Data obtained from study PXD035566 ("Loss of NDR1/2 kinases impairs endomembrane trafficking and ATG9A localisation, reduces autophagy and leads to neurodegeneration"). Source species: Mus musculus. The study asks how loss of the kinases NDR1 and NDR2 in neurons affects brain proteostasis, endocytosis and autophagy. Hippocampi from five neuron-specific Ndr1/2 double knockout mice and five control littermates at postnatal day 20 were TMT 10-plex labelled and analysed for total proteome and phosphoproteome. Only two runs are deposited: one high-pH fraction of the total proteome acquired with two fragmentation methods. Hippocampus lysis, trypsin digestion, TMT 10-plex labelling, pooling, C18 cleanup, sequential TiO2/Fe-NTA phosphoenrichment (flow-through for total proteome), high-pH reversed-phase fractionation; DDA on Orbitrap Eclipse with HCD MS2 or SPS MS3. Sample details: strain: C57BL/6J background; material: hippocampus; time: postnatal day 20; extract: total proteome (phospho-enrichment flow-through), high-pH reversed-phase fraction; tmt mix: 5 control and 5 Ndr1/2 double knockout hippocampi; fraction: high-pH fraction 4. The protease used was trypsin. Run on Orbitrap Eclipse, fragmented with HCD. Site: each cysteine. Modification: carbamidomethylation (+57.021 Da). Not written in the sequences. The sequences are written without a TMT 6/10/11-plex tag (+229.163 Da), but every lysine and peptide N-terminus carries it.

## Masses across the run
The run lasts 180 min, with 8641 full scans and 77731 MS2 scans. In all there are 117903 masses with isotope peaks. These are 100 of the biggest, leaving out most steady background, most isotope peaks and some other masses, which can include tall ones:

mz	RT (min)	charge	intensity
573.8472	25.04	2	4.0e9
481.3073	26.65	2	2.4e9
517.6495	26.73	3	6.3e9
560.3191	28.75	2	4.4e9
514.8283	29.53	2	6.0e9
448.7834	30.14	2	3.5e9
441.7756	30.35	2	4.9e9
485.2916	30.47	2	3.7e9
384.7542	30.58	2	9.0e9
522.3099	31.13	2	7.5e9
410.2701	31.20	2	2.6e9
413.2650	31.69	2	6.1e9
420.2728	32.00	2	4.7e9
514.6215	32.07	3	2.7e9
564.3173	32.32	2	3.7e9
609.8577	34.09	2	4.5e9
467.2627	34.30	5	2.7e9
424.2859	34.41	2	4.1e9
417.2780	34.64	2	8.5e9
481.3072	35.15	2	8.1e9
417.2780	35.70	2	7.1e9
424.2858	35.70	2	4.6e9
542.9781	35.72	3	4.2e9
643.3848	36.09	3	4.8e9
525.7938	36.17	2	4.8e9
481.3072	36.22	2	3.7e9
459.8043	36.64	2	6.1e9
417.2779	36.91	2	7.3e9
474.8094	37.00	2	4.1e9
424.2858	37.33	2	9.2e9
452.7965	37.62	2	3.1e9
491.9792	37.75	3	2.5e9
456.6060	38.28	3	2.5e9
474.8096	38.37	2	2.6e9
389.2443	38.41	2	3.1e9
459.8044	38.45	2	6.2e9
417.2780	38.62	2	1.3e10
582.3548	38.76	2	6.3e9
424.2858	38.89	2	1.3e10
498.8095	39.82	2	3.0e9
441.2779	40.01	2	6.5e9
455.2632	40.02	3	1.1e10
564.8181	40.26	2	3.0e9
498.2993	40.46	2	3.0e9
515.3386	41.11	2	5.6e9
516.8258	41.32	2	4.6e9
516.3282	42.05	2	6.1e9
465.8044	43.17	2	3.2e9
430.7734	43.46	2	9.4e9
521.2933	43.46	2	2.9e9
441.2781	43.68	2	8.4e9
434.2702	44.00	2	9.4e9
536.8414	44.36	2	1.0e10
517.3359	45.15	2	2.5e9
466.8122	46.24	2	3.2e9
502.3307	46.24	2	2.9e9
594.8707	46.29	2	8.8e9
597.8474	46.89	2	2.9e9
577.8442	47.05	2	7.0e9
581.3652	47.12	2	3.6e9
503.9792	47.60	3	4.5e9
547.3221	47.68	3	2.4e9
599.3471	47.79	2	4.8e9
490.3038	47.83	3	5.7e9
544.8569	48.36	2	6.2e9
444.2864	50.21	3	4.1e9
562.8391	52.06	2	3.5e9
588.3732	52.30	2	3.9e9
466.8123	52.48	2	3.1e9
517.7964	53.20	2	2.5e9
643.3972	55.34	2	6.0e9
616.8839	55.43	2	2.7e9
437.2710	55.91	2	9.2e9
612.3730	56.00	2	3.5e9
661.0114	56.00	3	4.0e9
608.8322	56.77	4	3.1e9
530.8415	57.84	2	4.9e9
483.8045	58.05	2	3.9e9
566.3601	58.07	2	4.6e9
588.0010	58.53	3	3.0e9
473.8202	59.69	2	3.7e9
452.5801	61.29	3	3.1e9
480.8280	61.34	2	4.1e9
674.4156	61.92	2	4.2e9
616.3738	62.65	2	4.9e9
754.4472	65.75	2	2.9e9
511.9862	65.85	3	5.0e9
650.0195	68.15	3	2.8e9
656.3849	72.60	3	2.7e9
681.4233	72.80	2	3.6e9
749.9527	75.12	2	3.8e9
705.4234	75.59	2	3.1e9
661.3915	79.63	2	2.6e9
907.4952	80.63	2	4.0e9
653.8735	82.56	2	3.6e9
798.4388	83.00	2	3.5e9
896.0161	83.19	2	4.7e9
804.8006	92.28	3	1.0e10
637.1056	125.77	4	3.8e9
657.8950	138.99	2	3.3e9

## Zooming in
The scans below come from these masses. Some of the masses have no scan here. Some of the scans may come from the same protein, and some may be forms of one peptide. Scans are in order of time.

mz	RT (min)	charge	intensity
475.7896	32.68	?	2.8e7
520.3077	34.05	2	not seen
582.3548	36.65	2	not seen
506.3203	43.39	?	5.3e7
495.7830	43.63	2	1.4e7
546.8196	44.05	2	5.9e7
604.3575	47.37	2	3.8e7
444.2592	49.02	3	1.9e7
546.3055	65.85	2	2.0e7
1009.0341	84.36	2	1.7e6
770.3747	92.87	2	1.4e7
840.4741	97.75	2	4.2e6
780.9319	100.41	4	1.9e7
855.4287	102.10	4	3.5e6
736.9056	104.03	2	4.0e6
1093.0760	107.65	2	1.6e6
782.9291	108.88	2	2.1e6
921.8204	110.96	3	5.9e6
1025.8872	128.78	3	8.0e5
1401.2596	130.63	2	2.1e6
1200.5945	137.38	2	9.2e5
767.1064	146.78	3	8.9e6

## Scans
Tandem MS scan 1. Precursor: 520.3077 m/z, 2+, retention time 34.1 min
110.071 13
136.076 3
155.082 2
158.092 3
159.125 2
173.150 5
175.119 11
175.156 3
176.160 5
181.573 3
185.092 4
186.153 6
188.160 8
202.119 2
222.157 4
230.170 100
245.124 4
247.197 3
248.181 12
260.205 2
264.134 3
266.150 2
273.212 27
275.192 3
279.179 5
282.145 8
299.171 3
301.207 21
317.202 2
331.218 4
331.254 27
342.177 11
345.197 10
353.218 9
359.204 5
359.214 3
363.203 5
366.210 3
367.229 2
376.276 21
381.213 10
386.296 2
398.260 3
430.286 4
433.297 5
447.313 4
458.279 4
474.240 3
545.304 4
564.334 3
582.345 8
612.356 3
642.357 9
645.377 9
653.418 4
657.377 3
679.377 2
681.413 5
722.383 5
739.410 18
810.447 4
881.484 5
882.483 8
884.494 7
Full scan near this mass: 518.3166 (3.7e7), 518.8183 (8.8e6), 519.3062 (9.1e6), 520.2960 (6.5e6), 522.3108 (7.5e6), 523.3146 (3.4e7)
Call: APPSVPSR, probability 0.99
Ion assignments: 230.170 tag ion, 273.212 a(1), 301.207 b(1), 739.410 y(7), 342.177 y(3)-NH3, 175.119 y(1), 381.213 int. PPSV, 642.357 y(6), 282.145 int. PPS, 582.345 b(4), 359.204 y(3), 722.383 y(7)-NH3, 681.413 b(5), 653.418 a(5), 245.124 y(2)-NH3, 545.304 y(5), 398.260 b(2), 158.092 y(1)-NH3, 564.334 b(4)-H2O, 264.134 int. PPS-H2O

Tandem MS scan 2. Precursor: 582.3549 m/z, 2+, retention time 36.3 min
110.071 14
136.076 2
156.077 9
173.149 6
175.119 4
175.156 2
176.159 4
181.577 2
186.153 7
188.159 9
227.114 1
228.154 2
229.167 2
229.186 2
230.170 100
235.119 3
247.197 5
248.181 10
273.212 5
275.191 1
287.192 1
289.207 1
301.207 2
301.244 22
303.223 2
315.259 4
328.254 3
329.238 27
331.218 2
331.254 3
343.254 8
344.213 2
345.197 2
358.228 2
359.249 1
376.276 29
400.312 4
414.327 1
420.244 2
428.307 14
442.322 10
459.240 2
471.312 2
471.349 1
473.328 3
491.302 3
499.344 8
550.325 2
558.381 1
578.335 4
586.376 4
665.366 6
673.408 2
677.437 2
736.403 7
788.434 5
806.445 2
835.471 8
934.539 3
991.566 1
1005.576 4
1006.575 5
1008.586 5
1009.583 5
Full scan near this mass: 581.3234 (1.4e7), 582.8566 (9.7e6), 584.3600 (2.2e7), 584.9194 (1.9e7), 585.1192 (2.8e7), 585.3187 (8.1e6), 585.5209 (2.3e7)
Call: VVASSDK, probability 0.99
Ion assignments: 230.170 tag ion, 376.276 y(1), 329.238 b(1), 301.244 a(1), 428.307 b(2), 835.471 y(6), 499.344 b(3), 736.403 y(5), 665.366 y(4), 788.434 b(6), 586.376 b(4), 578.335 y(3), 400.312 a(2), 491.302 y(2), 673.408 b(5), 359.249 y(1)-NH3, 471.349 a(3), 558.381 a(4)

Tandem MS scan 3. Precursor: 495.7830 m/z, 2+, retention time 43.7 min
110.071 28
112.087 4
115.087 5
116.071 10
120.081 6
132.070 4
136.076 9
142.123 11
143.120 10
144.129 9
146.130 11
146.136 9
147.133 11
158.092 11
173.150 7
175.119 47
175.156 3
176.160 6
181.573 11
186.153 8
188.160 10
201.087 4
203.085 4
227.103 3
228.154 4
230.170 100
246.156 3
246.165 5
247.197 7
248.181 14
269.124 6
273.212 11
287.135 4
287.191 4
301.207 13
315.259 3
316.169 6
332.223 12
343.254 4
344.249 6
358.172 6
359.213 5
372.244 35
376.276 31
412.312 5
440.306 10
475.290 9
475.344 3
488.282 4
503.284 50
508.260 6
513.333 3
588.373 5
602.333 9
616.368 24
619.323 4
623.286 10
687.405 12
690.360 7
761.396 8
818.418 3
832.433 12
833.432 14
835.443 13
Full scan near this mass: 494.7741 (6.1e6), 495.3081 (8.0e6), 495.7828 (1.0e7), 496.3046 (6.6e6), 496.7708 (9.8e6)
Call: AAMLAER, probability 0.99
Ion assignments: 230.170 tag ion, 503.284 b(3), 175.119 y(1), 372.244 b(2), 616.368 b(4), 301.207 b(1), 687.405 b(5), 158.092 y(1)-NH3, 273.212 a(1), 475.290 a(3), 690.360 y(6), 344.249 a(2), 316.169 int. AML, 358.172 y(3)-NH3, 588.373 a(4), 488.282 y(4), 112.087 immonium R-NH3, 287.135 y(2)-NH3, 619.323 y(5)

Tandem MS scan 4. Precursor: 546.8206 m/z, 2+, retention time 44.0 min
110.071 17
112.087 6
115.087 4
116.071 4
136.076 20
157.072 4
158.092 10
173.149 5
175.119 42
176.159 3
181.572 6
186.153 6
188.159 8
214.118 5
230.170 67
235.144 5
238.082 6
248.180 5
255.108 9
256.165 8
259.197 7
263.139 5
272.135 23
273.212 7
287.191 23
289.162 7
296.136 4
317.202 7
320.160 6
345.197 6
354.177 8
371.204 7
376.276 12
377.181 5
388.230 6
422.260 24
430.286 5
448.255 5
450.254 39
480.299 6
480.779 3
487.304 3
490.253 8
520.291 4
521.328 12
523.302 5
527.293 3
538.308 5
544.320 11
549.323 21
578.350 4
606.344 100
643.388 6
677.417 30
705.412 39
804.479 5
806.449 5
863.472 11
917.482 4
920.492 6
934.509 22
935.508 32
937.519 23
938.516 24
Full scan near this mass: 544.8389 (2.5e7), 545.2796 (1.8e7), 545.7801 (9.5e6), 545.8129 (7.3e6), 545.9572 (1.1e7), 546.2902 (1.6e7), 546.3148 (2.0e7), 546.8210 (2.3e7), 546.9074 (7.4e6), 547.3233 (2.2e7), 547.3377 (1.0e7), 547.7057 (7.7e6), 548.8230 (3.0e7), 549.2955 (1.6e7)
Call: GYVGVVNR, probability 0.99
Ion assignments: 606.344 b(4), 230.170 tag ion, 175.119 y(1), 705.412 b(5), 450.254 b(2), 677.417 a(5), 422.260 a(2), 287.191 b(1), 272.135 y(2)-NH3, 549.323 b(3), 136.076 immonium Y, 521.328 a(3), 544.320 y(5), 158.092 y(1)-NH3, 256.165 int. VGV, 289.162 y(2), 259.197 a(1), 371.204 y(3)-NH3, 643.388 y(6), 320.160 int. YVG, 388.230 y(3), 112.087 immonium R-NH3, 804.479 b(6), 235.144 int. YV-CO, 806.449 y(7), 263.139 int. YV, 538.308 prec-NH3++, 214.118 int. VN, 578.350 a(4), 527.293 y(5)-NH3

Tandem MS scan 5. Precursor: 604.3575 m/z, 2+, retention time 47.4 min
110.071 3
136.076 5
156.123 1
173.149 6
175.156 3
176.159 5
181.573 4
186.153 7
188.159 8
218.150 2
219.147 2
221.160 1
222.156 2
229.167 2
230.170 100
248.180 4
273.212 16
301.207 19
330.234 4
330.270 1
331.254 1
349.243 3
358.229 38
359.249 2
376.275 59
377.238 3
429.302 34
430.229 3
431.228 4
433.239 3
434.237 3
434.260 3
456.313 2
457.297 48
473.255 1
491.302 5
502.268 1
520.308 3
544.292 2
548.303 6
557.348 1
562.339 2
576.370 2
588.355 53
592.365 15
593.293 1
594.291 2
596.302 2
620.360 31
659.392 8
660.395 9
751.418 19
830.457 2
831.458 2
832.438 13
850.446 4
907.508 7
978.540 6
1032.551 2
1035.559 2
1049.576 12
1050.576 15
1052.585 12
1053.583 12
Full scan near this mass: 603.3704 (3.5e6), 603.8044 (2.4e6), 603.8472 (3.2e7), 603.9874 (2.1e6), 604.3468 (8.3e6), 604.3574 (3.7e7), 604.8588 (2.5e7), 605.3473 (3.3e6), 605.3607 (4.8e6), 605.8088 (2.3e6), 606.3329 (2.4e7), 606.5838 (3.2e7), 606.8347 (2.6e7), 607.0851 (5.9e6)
Call: AGVYPDK, probability 0.99
Ion assignments: 230.170 tag ion, 376.275 y(1), 588.355 y(3), 457.297 b(3), 358.229 b(2), 429.302 a(3), 620.360 b(4), 301.207 b(1), 751.418 y(4), 273.212 a(1), 592.365 a(4), 832.438 b(6), 907.508 y(6), 136.076 immonium Y, 491.302 y(2), 330.234 a(2), 359.249 y(1)-NH3
Another precursor seems to contribute: FGNPGEK (2+), giving 434.260 b(2), 548.303 b(3), 562.339 y(3), 659.392 y(4), 830.457 y(6)

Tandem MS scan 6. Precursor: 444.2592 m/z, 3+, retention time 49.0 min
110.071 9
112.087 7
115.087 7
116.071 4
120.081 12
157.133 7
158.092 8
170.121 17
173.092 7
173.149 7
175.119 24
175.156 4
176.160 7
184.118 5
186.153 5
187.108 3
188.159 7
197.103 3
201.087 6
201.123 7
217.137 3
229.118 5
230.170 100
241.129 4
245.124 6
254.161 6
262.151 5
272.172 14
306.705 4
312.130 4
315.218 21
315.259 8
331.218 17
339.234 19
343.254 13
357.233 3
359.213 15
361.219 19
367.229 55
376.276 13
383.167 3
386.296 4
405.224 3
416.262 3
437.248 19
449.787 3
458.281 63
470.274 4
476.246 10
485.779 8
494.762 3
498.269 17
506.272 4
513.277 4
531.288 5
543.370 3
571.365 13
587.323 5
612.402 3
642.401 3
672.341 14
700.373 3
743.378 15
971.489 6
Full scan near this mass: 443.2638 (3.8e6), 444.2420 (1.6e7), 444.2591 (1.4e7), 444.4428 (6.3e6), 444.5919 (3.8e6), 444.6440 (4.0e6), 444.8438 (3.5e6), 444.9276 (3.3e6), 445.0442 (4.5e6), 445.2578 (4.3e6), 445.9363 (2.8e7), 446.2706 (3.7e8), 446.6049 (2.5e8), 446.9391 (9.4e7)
Call: IDIAGRDVSR, probability 0.99
Ion assignments: 230.170 tag ion, 458.281 b(2), 175.119 y(1), 437.248 y(8)++, 361.219 y(3), 743.378 y(7)-NH3, 672.341 y(6)-NH3, 343.254 b(1), 571.365 b(3), 476.246 y(4), 485.779 b(7)++, 315.259 a(1), 158.092 y(1)-NH3, 112.087 immonium R-NH3, 971.489 y(9)-NH3, 245.124 y(2)-NH3, 262.151 y(2), 642.401 b(4), 494.762 y(9)++, 543.370 a(3)

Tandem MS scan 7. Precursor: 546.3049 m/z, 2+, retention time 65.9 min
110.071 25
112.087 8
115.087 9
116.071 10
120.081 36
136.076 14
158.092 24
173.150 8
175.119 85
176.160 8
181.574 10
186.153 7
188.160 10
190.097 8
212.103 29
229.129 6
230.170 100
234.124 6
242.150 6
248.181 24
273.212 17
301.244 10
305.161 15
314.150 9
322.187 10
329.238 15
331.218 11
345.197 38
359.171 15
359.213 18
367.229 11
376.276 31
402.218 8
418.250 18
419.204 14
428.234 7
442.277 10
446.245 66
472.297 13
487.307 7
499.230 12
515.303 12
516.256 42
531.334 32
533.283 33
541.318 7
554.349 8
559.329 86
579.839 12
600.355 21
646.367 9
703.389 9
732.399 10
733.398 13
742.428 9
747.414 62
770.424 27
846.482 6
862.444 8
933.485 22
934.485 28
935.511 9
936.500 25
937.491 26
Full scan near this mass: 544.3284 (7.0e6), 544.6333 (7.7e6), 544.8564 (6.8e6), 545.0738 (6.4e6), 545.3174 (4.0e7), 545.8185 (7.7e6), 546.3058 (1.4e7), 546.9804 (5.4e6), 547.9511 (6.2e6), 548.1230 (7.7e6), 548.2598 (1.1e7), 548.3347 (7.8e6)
Call: DTLPNFR, probability 0.95
Ion assignments: 230.170 tag ion, 559.329 b(3), 175.119 y(1), 446.245 b(2), 747.414 y(6), 516.256 y(4)-NH3, 345.197 b(1), 120.081 immonium F, 533.283 y(4), 531.334 a(3), 212.103 int. PN, 770.424 b(5), 158.092 y(1)-NH3, 418.250 a(2), 359.171 int. PNF, 305.161 y(2)-NH3, 419.204 y(3)-NH3, 322.187 y(2), 742.428 a(5), 646.367 y(5), 112.087 immonium R-NH3, 428.234 b(2)-H2O, 541.318 b(3)-H2O

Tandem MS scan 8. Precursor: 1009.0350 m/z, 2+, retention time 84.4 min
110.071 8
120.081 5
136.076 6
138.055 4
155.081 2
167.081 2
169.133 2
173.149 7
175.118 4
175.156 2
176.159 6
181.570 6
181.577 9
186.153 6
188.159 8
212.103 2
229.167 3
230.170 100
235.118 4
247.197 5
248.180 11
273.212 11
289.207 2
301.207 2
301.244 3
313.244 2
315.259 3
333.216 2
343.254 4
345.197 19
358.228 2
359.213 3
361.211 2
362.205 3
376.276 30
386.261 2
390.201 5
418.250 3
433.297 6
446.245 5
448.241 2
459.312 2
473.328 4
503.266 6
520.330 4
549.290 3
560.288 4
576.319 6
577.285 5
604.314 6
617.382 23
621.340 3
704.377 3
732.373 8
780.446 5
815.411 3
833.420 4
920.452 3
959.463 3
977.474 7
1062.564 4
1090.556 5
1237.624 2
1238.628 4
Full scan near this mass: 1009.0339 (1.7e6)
Call: DTGTQTSGLFYPSGK, probability 0.99
Ion assignments: 230.170 tag ion, 376.276 y(1), 617.382 y(4), 345.197 b(1), 732.373 b(5), 977.474 b(8), 576.319 a(4), 136.076 immonium Y, 503.266 b(3), 433.297 y(2), 604.314 b(4), 120.081 immonium F, 446.245 b(2), 780.446 y(5), 1090.556 b(9), 520.330 y(3), 1062.564 a(9), 833.420 b(6), 704.377 a(5), 920.452 b(7), 418.250 a(2), 959.463 b(8)-H2O, 815.411 b(6)-H2O, 1237.624 b(10)

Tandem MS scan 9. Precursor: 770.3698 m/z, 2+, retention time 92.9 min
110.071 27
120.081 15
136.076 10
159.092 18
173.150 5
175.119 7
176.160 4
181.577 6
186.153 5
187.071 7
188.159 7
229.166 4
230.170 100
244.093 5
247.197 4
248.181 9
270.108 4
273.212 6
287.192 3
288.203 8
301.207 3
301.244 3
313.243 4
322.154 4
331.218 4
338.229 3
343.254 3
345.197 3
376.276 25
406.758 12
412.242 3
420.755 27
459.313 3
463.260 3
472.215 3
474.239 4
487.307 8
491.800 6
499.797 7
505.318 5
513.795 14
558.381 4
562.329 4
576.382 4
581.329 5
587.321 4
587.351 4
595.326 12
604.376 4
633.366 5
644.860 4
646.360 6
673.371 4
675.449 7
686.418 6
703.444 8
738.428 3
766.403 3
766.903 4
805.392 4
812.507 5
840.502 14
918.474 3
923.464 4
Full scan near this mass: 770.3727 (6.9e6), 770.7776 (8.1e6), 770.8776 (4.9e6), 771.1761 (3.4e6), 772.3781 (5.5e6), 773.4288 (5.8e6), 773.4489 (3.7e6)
Call: not identified

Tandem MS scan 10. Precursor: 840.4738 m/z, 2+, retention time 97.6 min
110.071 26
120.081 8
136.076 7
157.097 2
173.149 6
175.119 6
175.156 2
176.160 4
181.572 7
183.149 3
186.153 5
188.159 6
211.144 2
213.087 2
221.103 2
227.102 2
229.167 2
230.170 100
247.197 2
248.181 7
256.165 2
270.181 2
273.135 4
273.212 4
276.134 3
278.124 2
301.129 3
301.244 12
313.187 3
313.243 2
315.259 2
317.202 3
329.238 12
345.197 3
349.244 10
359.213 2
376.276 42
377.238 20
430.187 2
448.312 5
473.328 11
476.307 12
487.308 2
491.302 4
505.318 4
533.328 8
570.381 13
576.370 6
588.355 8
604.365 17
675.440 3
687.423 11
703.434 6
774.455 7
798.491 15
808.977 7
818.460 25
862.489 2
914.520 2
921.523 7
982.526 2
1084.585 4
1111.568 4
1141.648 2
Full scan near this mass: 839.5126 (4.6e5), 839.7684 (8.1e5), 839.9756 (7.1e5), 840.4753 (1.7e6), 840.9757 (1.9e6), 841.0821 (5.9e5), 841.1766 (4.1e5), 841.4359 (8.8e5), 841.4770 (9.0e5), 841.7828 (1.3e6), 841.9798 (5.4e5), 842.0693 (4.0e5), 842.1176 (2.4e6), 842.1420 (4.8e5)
Call: FVGAVDPIM[Oxidation]EK, probability 0.80; else VFQVDYEPPK, probability 0.05; else none of these, probability 0.15
More than one peptide fits the precursor and some of the fragments.
Ion assignments (top candidate): 230.170 tag ion, 376.276 y(1), 818.460 b(6), 377.238 b(1), 604.365 b(4), 798.491 y(5)-CH4SO, 476.307 b(2), 349.244 a(1), 588.355 y(3)-CH4SO, 533.328 b(3), 120.081 immonium F, 576.370 a(4), 703.434 b(5), 448.312 a(2), 505.318 y(2), 675.440 a(5), 487.308 y(2)-H2O, 862.489 y(5)

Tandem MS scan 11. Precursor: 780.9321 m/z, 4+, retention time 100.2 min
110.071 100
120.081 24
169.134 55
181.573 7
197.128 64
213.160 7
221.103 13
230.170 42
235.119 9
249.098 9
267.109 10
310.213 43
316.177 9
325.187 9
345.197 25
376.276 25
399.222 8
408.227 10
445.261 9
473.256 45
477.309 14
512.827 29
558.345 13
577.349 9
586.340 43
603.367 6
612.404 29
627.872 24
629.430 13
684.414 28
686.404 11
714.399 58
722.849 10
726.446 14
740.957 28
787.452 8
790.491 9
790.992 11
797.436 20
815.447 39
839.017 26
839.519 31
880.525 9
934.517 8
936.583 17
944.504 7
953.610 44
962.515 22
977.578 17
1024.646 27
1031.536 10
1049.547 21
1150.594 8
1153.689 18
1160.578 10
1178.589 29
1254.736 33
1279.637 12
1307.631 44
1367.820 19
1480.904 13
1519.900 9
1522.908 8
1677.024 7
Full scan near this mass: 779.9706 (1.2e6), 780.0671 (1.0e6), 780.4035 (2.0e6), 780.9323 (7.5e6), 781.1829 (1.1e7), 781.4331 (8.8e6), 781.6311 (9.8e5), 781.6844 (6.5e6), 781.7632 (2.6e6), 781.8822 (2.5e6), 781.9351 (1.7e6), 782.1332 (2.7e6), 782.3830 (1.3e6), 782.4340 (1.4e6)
Call: DQLQTFSEEHPVLLTEAPLNPRK, probability 0.99
Ion assignments: 110.071 immonium H, 197.128 int. PV, 714.399 b(4), 169.134 int. PV-CO, 473.256 b(2), 1307.631 b(9), 953.610 y(6), 586.340 b(3), 310.213 int. PVL, 230.170 tag ion, 815.447 b(5), 1254.736 y(9), 839.519 y(13)++ iso1, 1178.589 b(8), 512.827 y(7)++, 612.404 y(3)-NH3, 684.414 y(10)++, 740.957 y(11)++, 1024.646 y(7), 839.017 y(13)++, 345.197 b(1), 376.276 y(1), 120.081 immonium F, 627.872 y(9)++, 962.515 b(6), 1049.547 b(7), 797.436 b(5)-H2O, 1367.820 y(10), 1153.689 y(8), 936.583 y(6)-NH3, 477.309 y(6)++, 726.446 y(4)-NH3, 1480.904 y(11), 558.345 a(3), 629.430 y(3), 1279.637 a(9), 686.404 a(4), 790.992 y(12)++ iso1, 267.109 int. EH, 722.849 b(10)++, 1031.536 b(7)-H2O, 1160.578 b(8)-H2O, 235.119 int. HP, 325.187 int. PLN, 249.098 int. EH-H2O, 790.491 y(12)++, 445.261 a(2), 577.349 y(8)++, 1150.594 a(8), 787.452 a(5), 934.517 a(6), 1677.024 y(13), 944.504 b(6)-H2O, 213.160 int. VL

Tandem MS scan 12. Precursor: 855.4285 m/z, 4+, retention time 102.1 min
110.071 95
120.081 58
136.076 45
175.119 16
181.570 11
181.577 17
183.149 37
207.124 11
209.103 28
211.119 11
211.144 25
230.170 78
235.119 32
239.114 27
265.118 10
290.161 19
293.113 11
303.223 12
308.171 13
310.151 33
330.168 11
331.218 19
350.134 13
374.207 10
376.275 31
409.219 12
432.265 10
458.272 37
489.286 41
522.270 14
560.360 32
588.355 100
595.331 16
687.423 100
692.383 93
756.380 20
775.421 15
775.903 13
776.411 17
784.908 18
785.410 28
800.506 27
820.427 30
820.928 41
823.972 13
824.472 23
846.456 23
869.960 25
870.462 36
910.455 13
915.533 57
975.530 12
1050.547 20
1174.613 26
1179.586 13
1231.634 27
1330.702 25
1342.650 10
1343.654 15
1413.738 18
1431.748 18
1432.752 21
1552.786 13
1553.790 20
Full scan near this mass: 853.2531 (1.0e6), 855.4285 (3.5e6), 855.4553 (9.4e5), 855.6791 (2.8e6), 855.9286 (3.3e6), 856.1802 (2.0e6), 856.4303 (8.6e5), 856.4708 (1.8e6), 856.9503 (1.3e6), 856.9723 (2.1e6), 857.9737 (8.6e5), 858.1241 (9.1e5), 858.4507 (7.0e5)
Call: TTGVVLDSGDGVTHAVPIYEGFAM[Oxidation]PHSIM[Oxidation]R, probability 0.99
Ion assignments: 588.355 b(4), 687.423 b(5), 110.071 immonium H, 692.383 y(6)-CH4SO, 230.170 tag ion, 120.081 immonium F, 915.533 b(7), 136.076 immonium Y, 489.286 b(3), 820.928 b(15)++ iso1, 183.149 int. PI-CO, 458.272 y(4)-CH4SO, 870.462 b(16)++ iso1, 310.151 int. THA, 560.360 a(4), 235.119 int. PH, 820.427 b(15)++, 209.103 int. HA, 785.410 b(14)++ iso1, 800.506 b(6), 239.114 int. TH, 1231.634 b(11), 1174.613 b(10), 1330.702 b(12), 869.960 b(16)++, 211.144 int. PI, 1432.752 b(13) iso1, 756.380 y(6), 331.218 b(1), 1431.748 b(13), 784.908 b(14)++, 1413.738 b(13)-H2O, 776.411 b(14)-H2O++ iso1, 175.119 y(1), 595.331 y(5)-CH4SO, 522.270 y(4), 350.134 int. YEG, 775.903 b(14)-H2O++, 910.455 y(8)-CH4SO, 308.171 int. HAV, 303.223 a(1), 409.219 int. VTHA, 211.119 int. TH-CO, 293.113 int. YE, 207.124 int. PH-CO, 330.168 y(5)++, 432.265 b(2), 374.207 int. PIY, 265.118 int. YE-CO

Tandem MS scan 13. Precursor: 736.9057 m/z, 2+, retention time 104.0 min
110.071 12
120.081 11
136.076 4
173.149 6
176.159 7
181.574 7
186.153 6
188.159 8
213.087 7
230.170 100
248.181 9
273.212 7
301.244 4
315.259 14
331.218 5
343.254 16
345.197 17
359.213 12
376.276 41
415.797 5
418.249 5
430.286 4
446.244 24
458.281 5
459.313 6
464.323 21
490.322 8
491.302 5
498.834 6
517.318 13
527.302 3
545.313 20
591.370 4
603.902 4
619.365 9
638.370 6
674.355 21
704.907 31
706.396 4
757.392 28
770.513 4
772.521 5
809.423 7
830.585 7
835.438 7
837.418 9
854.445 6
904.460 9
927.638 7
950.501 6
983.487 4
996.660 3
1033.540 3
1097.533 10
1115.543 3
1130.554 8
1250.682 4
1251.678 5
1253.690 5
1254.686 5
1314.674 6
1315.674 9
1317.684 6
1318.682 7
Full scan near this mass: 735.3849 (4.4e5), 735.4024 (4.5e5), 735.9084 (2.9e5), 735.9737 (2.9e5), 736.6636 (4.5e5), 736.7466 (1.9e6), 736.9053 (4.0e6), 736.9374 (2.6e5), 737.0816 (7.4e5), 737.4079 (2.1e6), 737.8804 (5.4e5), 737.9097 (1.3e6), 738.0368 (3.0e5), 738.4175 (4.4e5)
Call: LFESEFDK, probability 0.99
Ion assignments: 230.170 tag ion, 376.276 y(1), 343.254 b(1), 315.259 a(1), 120.081 immonium F, 1097.533 b(7), 837.418 y(5)-NH3, 619.365 b(3), 490.322 b(2), 1130.554 y(7), 835.438 b(5), 854.445 y(5), 638.370 y(3), 491.302 y(2), 706.396 b(4), 591.370 a(3), 983.487 y(6)

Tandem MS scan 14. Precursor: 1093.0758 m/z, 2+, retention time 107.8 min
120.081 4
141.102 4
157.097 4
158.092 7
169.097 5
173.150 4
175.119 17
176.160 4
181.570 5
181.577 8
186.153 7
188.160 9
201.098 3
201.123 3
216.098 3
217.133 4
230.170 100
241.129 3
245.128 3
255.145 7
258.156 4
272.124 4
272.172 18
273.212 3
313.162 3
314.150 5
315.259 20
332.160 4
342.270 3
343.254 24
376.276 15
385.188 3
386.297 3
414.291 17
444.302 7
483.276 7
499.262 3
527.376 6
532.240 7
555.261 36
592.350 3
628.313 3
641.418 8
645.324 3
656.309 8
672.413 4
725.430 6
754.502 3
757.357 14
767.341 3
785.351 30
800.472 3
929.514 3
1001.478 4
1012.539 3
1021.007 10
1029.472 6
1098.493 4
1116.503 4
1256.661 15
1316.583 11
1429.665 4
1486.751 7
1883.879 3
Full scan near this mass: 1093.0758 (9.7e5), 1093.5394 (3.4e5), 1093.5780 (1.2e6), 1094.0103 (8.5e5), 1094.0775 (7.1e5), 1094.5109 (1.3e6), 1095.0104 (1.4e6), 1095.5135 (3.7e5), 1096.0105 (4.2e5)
Call: IALNLEGCALSPTSQEPR, probability 0.90
Ion assignments: 230.170 tag ion, 343.254 b(1), 315.259 a(1), 272.172 y(2), 414.291 b(2), 175.119 y(1), 641.418 b(4), 255.145 y(2)-NH3, 158.092 y(1)-NH3, 527.376 b(3), 386.297 a(2), 754.502 b(5)

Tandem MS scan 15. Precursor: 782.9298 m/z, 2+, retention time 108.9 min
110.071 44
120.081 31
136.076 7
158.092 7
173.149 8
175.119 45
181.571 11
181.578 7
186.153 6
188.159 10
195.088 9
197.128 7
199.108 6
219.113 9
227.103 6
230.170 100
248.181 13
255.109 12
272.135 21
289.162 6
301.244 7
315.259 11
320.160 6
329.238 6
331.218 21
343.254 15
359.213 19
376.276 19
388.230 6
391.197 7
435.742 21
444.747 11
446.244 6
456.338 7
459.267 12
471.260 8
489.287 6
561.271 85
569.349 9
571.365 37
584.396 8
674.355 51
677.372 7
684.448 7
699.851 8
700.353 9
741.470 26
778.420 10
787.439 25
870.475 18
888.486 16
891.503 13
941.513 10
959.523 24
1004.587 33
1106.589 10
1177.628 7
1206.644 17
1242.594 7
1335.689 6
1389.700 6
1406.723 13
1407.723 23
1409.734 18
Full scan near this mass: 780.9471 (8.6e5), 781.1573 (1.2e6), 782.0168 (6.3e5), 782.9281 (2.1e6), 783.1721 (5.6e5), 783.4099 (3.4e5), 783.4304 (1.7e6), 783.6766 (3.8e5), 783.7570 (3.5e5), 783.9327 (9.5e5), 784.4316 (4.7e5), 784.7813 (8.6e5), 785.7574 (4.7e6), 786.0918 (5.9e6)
Call: ESDIITAFAVNR, probability 0.99
Ion assignments: 230.170 tag ion, 561.271 b(3), 674.355 b(4), 175.119 y(1), 1004.587 y(9), 120.081 immonium F, 787.439 b(5), 959.523 b(7), 331.218 a(1), 272.135 y(2)-NH3, 359.213 b(1), 870.475 b(6)-H2O, 1206.644 y(11), 888.486 b(6), 891.503 y(8), 459.267 y(4), 778.420 y(7), 941.513 b(7)-H2O, 1106.589 b(8), 219.113 int. AF, 158.092 y(1)-NH3, 391.197 int. TAFA, 677.372 y(6), 1177.628 b(9), 289.162 y(2), 446.244 b(2), 388.230 y(3), 320.160 int. TAF

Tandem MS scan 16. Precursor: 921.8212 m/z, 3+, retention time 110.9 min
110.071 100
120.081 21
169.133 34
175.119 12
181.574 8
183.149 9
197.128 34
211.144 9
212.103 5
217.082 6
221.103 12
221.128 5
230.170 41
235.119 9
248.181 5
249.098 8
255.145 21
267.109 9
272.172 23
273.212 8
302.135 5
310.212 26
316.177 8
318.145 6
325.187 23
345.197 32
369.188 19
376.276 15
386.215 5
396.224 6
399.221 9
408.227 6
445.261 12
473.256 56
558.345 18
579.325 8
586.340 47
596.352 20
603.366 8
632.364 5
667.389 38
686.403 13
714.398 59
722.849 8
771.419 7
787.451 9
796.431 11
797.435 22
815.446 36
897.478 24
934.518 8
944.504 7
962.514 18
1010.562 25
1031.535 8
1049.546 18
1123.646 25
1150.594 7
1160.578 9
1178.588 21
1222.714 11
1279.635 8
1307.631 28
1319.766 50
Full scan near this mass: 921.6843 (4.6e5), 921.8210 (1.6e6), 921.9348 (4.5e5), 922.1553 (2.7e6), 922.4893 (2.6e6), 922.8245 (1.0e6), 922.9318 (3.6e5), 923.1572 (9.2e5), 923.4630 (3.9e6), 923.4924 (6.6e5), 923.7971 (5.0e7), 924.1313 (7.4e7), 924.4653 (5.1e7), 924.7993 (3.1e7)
Relative to scan 11, the neutral mass is about 357.26 Da lighter. Shared peaks include scan 11's b(3), b(4), b(5), b(6), b(7), b(8), b(9) and b(10)++. Shifted by that mass: scan 11's y(3) to 272.172 (y(2) here), y(6) to 596.352 (y(5) here), y(7) to 667.389 (y(6) here), y(8) to 796.431 (y(7) here), y(9) to 897.478 (y(8) here).
Call: DQLQTFSEEHPVLLTEAPLNPR, probability 0.99
Ion assignments: 110.071 immonium H, 714.398 b(4), 473.256 b(2), 1319.766 y(12), 586.340 b(3), 230.170 tag ion, 667.389 y(6), 815.446 b(5), 169.133 int. PV-CO, 197.128 int. PV, 345.197 b(1), 1307.631 b(9), 310.212 int. PVL, 1123.646 y(10), 1010.562 y(9), 897.478 y(8), 325.187 int. PLN, 272.172 y(2), 797.435 b(5)-H2O, 120.081 immonium F, 1178.588 b(8), 255.145 y(2)-NH3, 596.352 y(5), 369.188 y(3)-NH3, 1049.546 b(7), 962.514 b(6), 558.345 a(3), 686.403 a(4), 445.261 a(2), 175.119 y(1), 1222.714 y(11), 796.431 y(7), 1160.578 b(8)-H2O, 267.109 int. EH, 787.451 a(5), 183.149 int. PL-CO, 235.119 int. HP, 211.144 int. PL, 1031.535 b(7)-H2O, 1279.635 a(9), 934.518 a(6), 249.098 int. EH-H2O, 722.849 b(10)++, 579.325 y(5)-NH3, 944.504 b(6)-H2O, 1150.594 a(8), 217.082 int. SE, 396.224 int. APLN, 302.135 int. TEA, 212.103 int. NP, 386.215 y(3)

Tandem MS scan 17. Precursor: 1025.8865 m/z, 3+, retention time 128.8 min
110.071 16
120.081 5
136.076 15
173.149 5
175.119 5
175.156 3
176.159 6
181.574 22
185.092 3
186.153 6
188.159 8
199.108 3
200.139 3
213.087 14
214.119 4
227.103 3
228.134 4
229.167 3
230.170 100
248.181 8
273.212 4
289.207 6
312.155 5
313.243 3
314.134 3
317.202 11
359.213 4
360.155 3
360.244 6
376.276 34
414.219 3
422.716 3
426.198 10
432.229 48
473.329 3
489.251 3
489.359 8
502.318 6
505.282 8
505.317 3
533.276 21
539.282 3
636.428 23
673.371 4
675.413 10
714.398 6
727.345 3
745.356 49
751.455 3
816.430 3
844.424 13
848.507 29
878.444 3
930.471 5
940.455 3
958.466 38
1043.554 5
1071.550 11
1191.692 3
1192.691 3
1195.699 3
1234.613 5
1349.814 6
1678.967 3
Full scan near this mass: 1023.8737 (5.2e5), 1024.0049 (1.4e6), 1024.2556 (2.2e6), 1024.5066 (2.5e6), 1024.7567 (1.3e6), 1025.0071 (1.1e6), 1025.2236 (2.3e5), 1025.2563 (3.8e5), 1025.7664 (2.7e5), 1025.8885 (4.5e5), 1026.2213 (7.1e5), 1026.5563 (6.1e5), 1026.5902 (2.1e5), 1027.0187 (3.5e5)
Call: SDTPDVNIYYTLDGSKPDFLK, probability 0.99
Ion assignments: 230.170 tag ion, 745.356 b(5), 432.229 b(2), 958.466 b(7), 376.276 y(1), 848.507 y(5), 636.428 y(3), 533.276 b(3), 136.076 immonium Y, 213.087 int. PD, 844.424 b(6), 317.202 b(1), 1071.550 b(8), 675.413 y(8)++, 426.198 int. PDVN, 489.359 y(2), 505.282 a(3), 1349.814 y(8), 502.318 int. GSK, 289.207 a(1), 1234.613 b(9), 1043.554 a(8), 930.471 a(7), 312.155 int. PDV, 120.081 immonium F, 214.119 int. VN, 228.134 int. NI, 360.155 int. PDF, 751.455 y(4), 727.345 b(5)-H2O, 185.092 int. PD-CO, 199.108 int. TP, 539.282 int. PDVNI, 200.139 int. NI-CO, 940.455 b(7)-H2O, 1678.967 y(11), 314.134 int. DTP, 816.430 a(6), 414.219 b(2)-H2O

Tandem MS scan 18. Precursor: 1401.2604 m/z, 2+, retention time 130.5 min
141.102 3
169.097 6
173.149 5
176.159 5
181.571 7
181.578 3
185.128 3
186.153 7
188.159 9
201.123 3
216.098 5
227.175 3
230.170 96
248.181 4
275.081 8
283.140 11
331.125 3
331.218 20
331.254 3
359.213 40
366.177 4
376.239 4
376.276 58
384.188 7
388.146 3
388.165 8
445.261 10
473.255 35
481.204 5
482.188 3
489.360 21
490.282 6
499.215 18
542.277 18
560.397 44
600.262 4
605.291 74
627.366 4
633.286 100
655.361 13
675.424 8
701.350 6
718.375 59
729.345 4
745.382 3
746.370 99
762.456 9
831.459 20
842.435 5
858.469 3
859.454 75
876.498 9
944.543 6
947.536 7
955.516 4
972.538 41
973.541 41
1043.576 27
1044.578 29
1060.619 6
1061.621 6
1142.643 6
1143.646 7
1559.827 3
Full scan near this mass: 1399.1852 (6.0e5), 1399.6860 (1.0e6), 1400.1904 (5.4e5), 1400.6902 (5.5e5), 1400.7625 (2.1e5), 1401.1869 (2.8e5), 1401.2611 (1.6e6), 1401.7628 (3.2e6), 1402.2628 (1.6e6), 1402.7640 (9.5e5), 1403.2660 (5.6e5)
Call: ENCLILAVTPANTDLANSDALK, probability 0.99
Ion assignments: 633.286 b(3), 746.370 b(4), 230.170 tag ion, 859.454 b(5), 605.291 a(3), 718.375 a(4), 376.276 y(1), 560.397 y(3), 973.541 b(6) iso1, 972.538 b(6), 359.213 b(1), 473.255 b(2), 1044.578 b(7) iso1, 1043.576 b(7), 489.360 y(2), 331.218 a(1), 831.459 a(5), 499.215 int. PANTD, 283.140 int. PAN, 445.261 a(2), 762.456 y(5), 876.498 y(6), 388.165 int. NCL, 675.424 y(4), 275.081 int. NC, 384.188 int. TPAN, 1143.646 b(8) iso1, 947.536 y(7), 1061.621 y(8) iso1, 1060.619 y(8), 1142.643 b(8), 169.097 int. PA, 944.543 a(6), 216.098 int. NT, 842.435 b(5)-NH3, 729.345 b(4)-NH3, 955.516 b(6)-NH3, 331.125 int. NTD, 141.102 int. PA-CO, 227.175 int. LI, 185.128 int. LA, 388.146 int. ANSD, 201.123 int. VT

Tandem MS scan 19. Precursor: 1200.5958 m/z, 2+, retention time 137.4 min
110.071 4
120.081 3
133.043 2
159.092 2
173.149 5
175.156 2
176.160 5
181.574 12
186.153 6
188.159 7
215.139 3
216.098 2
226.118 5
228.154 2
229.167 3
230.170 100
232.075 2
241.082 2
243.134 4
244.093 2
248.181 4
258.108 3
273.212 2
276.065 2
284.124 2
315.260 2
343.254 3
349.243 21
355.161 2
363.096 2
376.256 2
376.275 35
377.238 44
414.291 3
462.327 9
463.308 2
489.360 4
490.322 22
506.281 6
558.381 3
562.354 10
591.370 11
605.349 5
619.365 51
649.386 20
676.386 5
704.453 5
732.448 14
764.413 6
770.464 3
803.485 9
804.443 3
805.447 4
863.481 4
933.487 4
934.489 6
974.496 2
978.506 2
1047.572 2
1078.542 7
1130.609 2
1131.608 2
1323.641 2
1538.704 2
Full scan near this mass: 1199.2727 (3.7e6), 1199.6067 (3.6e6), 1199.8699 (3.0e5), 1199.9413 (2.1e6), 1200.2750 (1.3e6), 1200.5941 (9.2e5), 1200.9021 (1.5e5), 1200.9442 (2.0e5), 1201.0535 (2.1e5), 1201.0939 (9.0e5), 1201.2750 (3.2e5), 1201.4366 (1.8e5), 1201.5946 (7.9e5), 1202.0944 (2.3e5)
Call: FLELACDSQEDVDSWK, probability 0.99
Ion assignments: 230.170 tag ion, 619.365 b(3), 377.238 b(1), 376.275 y(1), 490.322 b(2), 349.243 a(1), 649.386 y(3), 732.448 b(4), 591.370 a(3), 562.354 y(2), 803.485 b(5), 462.327 a(2), 1078.542 b(7), 764.413 y(4), 704.453 a(4), 863.481 y(5), 243.134 int. LE, 215.139 int. LE-CO, 120.081 immonium F, 258.108 int. QE, 133.043 immonium C(cam), 159.092 immonium W, 216.098 int. SQ, 276.065 int. CD, 978.506 y(6), 363.096 int. CDS, 232.075 int. AC

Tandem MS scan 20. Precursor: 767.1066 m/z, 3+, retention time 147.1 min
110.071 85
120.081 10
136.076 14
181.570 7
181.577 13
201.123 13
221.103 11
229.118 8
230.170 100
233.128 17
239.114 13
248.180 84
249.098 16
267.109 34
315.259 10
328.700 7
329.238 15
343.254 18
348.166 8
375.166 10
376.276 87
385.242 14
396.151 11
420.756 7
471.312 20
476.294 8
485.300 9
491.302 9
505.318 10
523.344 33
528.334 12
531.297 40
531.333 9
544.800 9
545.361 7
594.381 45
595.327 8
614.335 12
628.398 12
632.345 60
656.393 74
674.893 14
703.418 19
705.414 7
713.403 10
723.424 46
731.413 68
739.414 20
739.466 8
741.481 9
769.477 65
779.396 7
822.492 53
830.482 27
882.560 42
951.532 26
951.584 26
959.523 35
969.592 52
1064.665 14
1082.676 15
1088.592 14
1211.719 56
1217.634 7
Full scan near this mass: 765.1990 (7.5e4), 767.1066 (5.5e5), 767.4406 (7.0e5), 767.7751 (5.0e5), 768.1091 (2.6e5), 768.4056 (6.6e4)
Call: LQGQLLSIEHEVEAFK, probability 0.99
Ion assignments: 230.170 tag ion, 376.276 y(1), 110.071 immonium H, 656.393 b(4), 769.477 b(5), 1211.719 b(9), 822.492 y(5), 969.592 b(7), 723.424 y(4), 594.381 y(3), 882.560 b(6), 267.109 int. EH, 523.344 y(2), 951.584 b(7)-H2O, 951.532 y(6), 471.312 b(2), 739.414 b(11)++, 343.254 b(1), 249.098 int. EH-H2O, 1082.676 b(8), 1064.665 b(8)-H2O, 674.893 b(10)++, 1088.592 y(7), 239.114 int. EH-CO, 201.123 int. LS, 528.334 b(3), 628.398 a(4), 396.151 int. EHE, 120.081 immonium F, 315.259 a(1), 741.481 a(5), 544.800 y(7)++, 229.118 int. EV, 1217.634 y(8), 705.414 y(4)-H2O

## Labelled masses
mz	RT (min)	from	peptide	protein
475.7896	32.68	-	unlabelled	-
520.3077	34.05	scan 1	APPSVPSR	Dnm3
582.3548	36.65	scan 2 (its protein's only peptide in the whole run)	VVASSDK	Crebbp (rests on one peptide)
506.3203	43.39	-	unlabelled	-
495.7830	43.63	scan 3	AAMLAER	Dnm3
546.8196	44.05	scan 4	GYVGVVNR	Dnm3
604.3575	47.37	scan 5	AGVYPDK	Dnm3
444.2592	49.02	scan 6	IDIAGRDVSR	Actr1a
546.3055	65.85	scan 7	DTLPNFR	Dnm3
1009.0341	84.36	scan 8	DTGTQTSGLFYPSGK	Dzank1
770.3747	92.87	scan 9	unlabelled	-
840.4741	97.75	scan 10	FVGAVDPIM[Oxidation]EK (uncertain)	-
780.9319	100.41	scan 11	DQLQTFSEEHPVLLTEAPLNPRK	Actr1a
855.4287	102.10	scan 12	TTGVVLDSGDGVTHAVPIYEGFAM[Oxidation]PHSIM[Oxidation]R	Actr1a (or a close relative)
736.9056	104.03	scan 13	LFESEFDK	Dmxl1
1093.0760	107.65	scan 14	IALNLEGCALSPTSQEPR	Ogfr
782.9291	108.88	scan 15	ESDIITAFAVNR	Dmxl1
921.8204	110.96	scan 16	DQLQTFSEEHPVLLTEAPLNPR	Actr1a
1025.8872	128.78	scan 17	SDTPDVNIYYTLDGSKPDFLK	Dzank1
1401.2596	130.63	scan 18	ENCLILAVTPANTDLANSDALK	Dnm3
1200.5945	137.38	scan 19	FLELACDSQEDVDSWK	Dnm3
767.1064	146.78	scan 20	LQGQLLSIEHEVEAFK	Dnm3

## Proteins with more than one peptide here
- Scans 1, 3, 4, 5, 7, 18, 19 and 20: 8 peptides of Dynamin-3 (Dnm3, Q8BZ98). These scans cover residues 167-188, 230-237, 250-256, 291-297, 300-315, 598-613, 619-625 and 835-842 of its 863 residues.
- Scans 6, 11, 12 and 16: 4 peptides of Alpha-centractin (Actr1a, P61164). These scans cover residues 97-119 and 153-192 of its 376 residues. 1 of the peptides could also come from a close relative.
- Scans 8 and 17: 2 peptides of Double zinc ribbon and ankyrin repeat-containing protein 1 (Dzank1, Q8C008). These scans cover residues 36-56 and 456-470 of its 778 residues.
- Scans 13 and 15: 2 peptides of DmX-like protein 1 (Dmxl1, Q6PNC0). These scans cover residues 1728-1735 and 2625-2636 of its 3013 residues.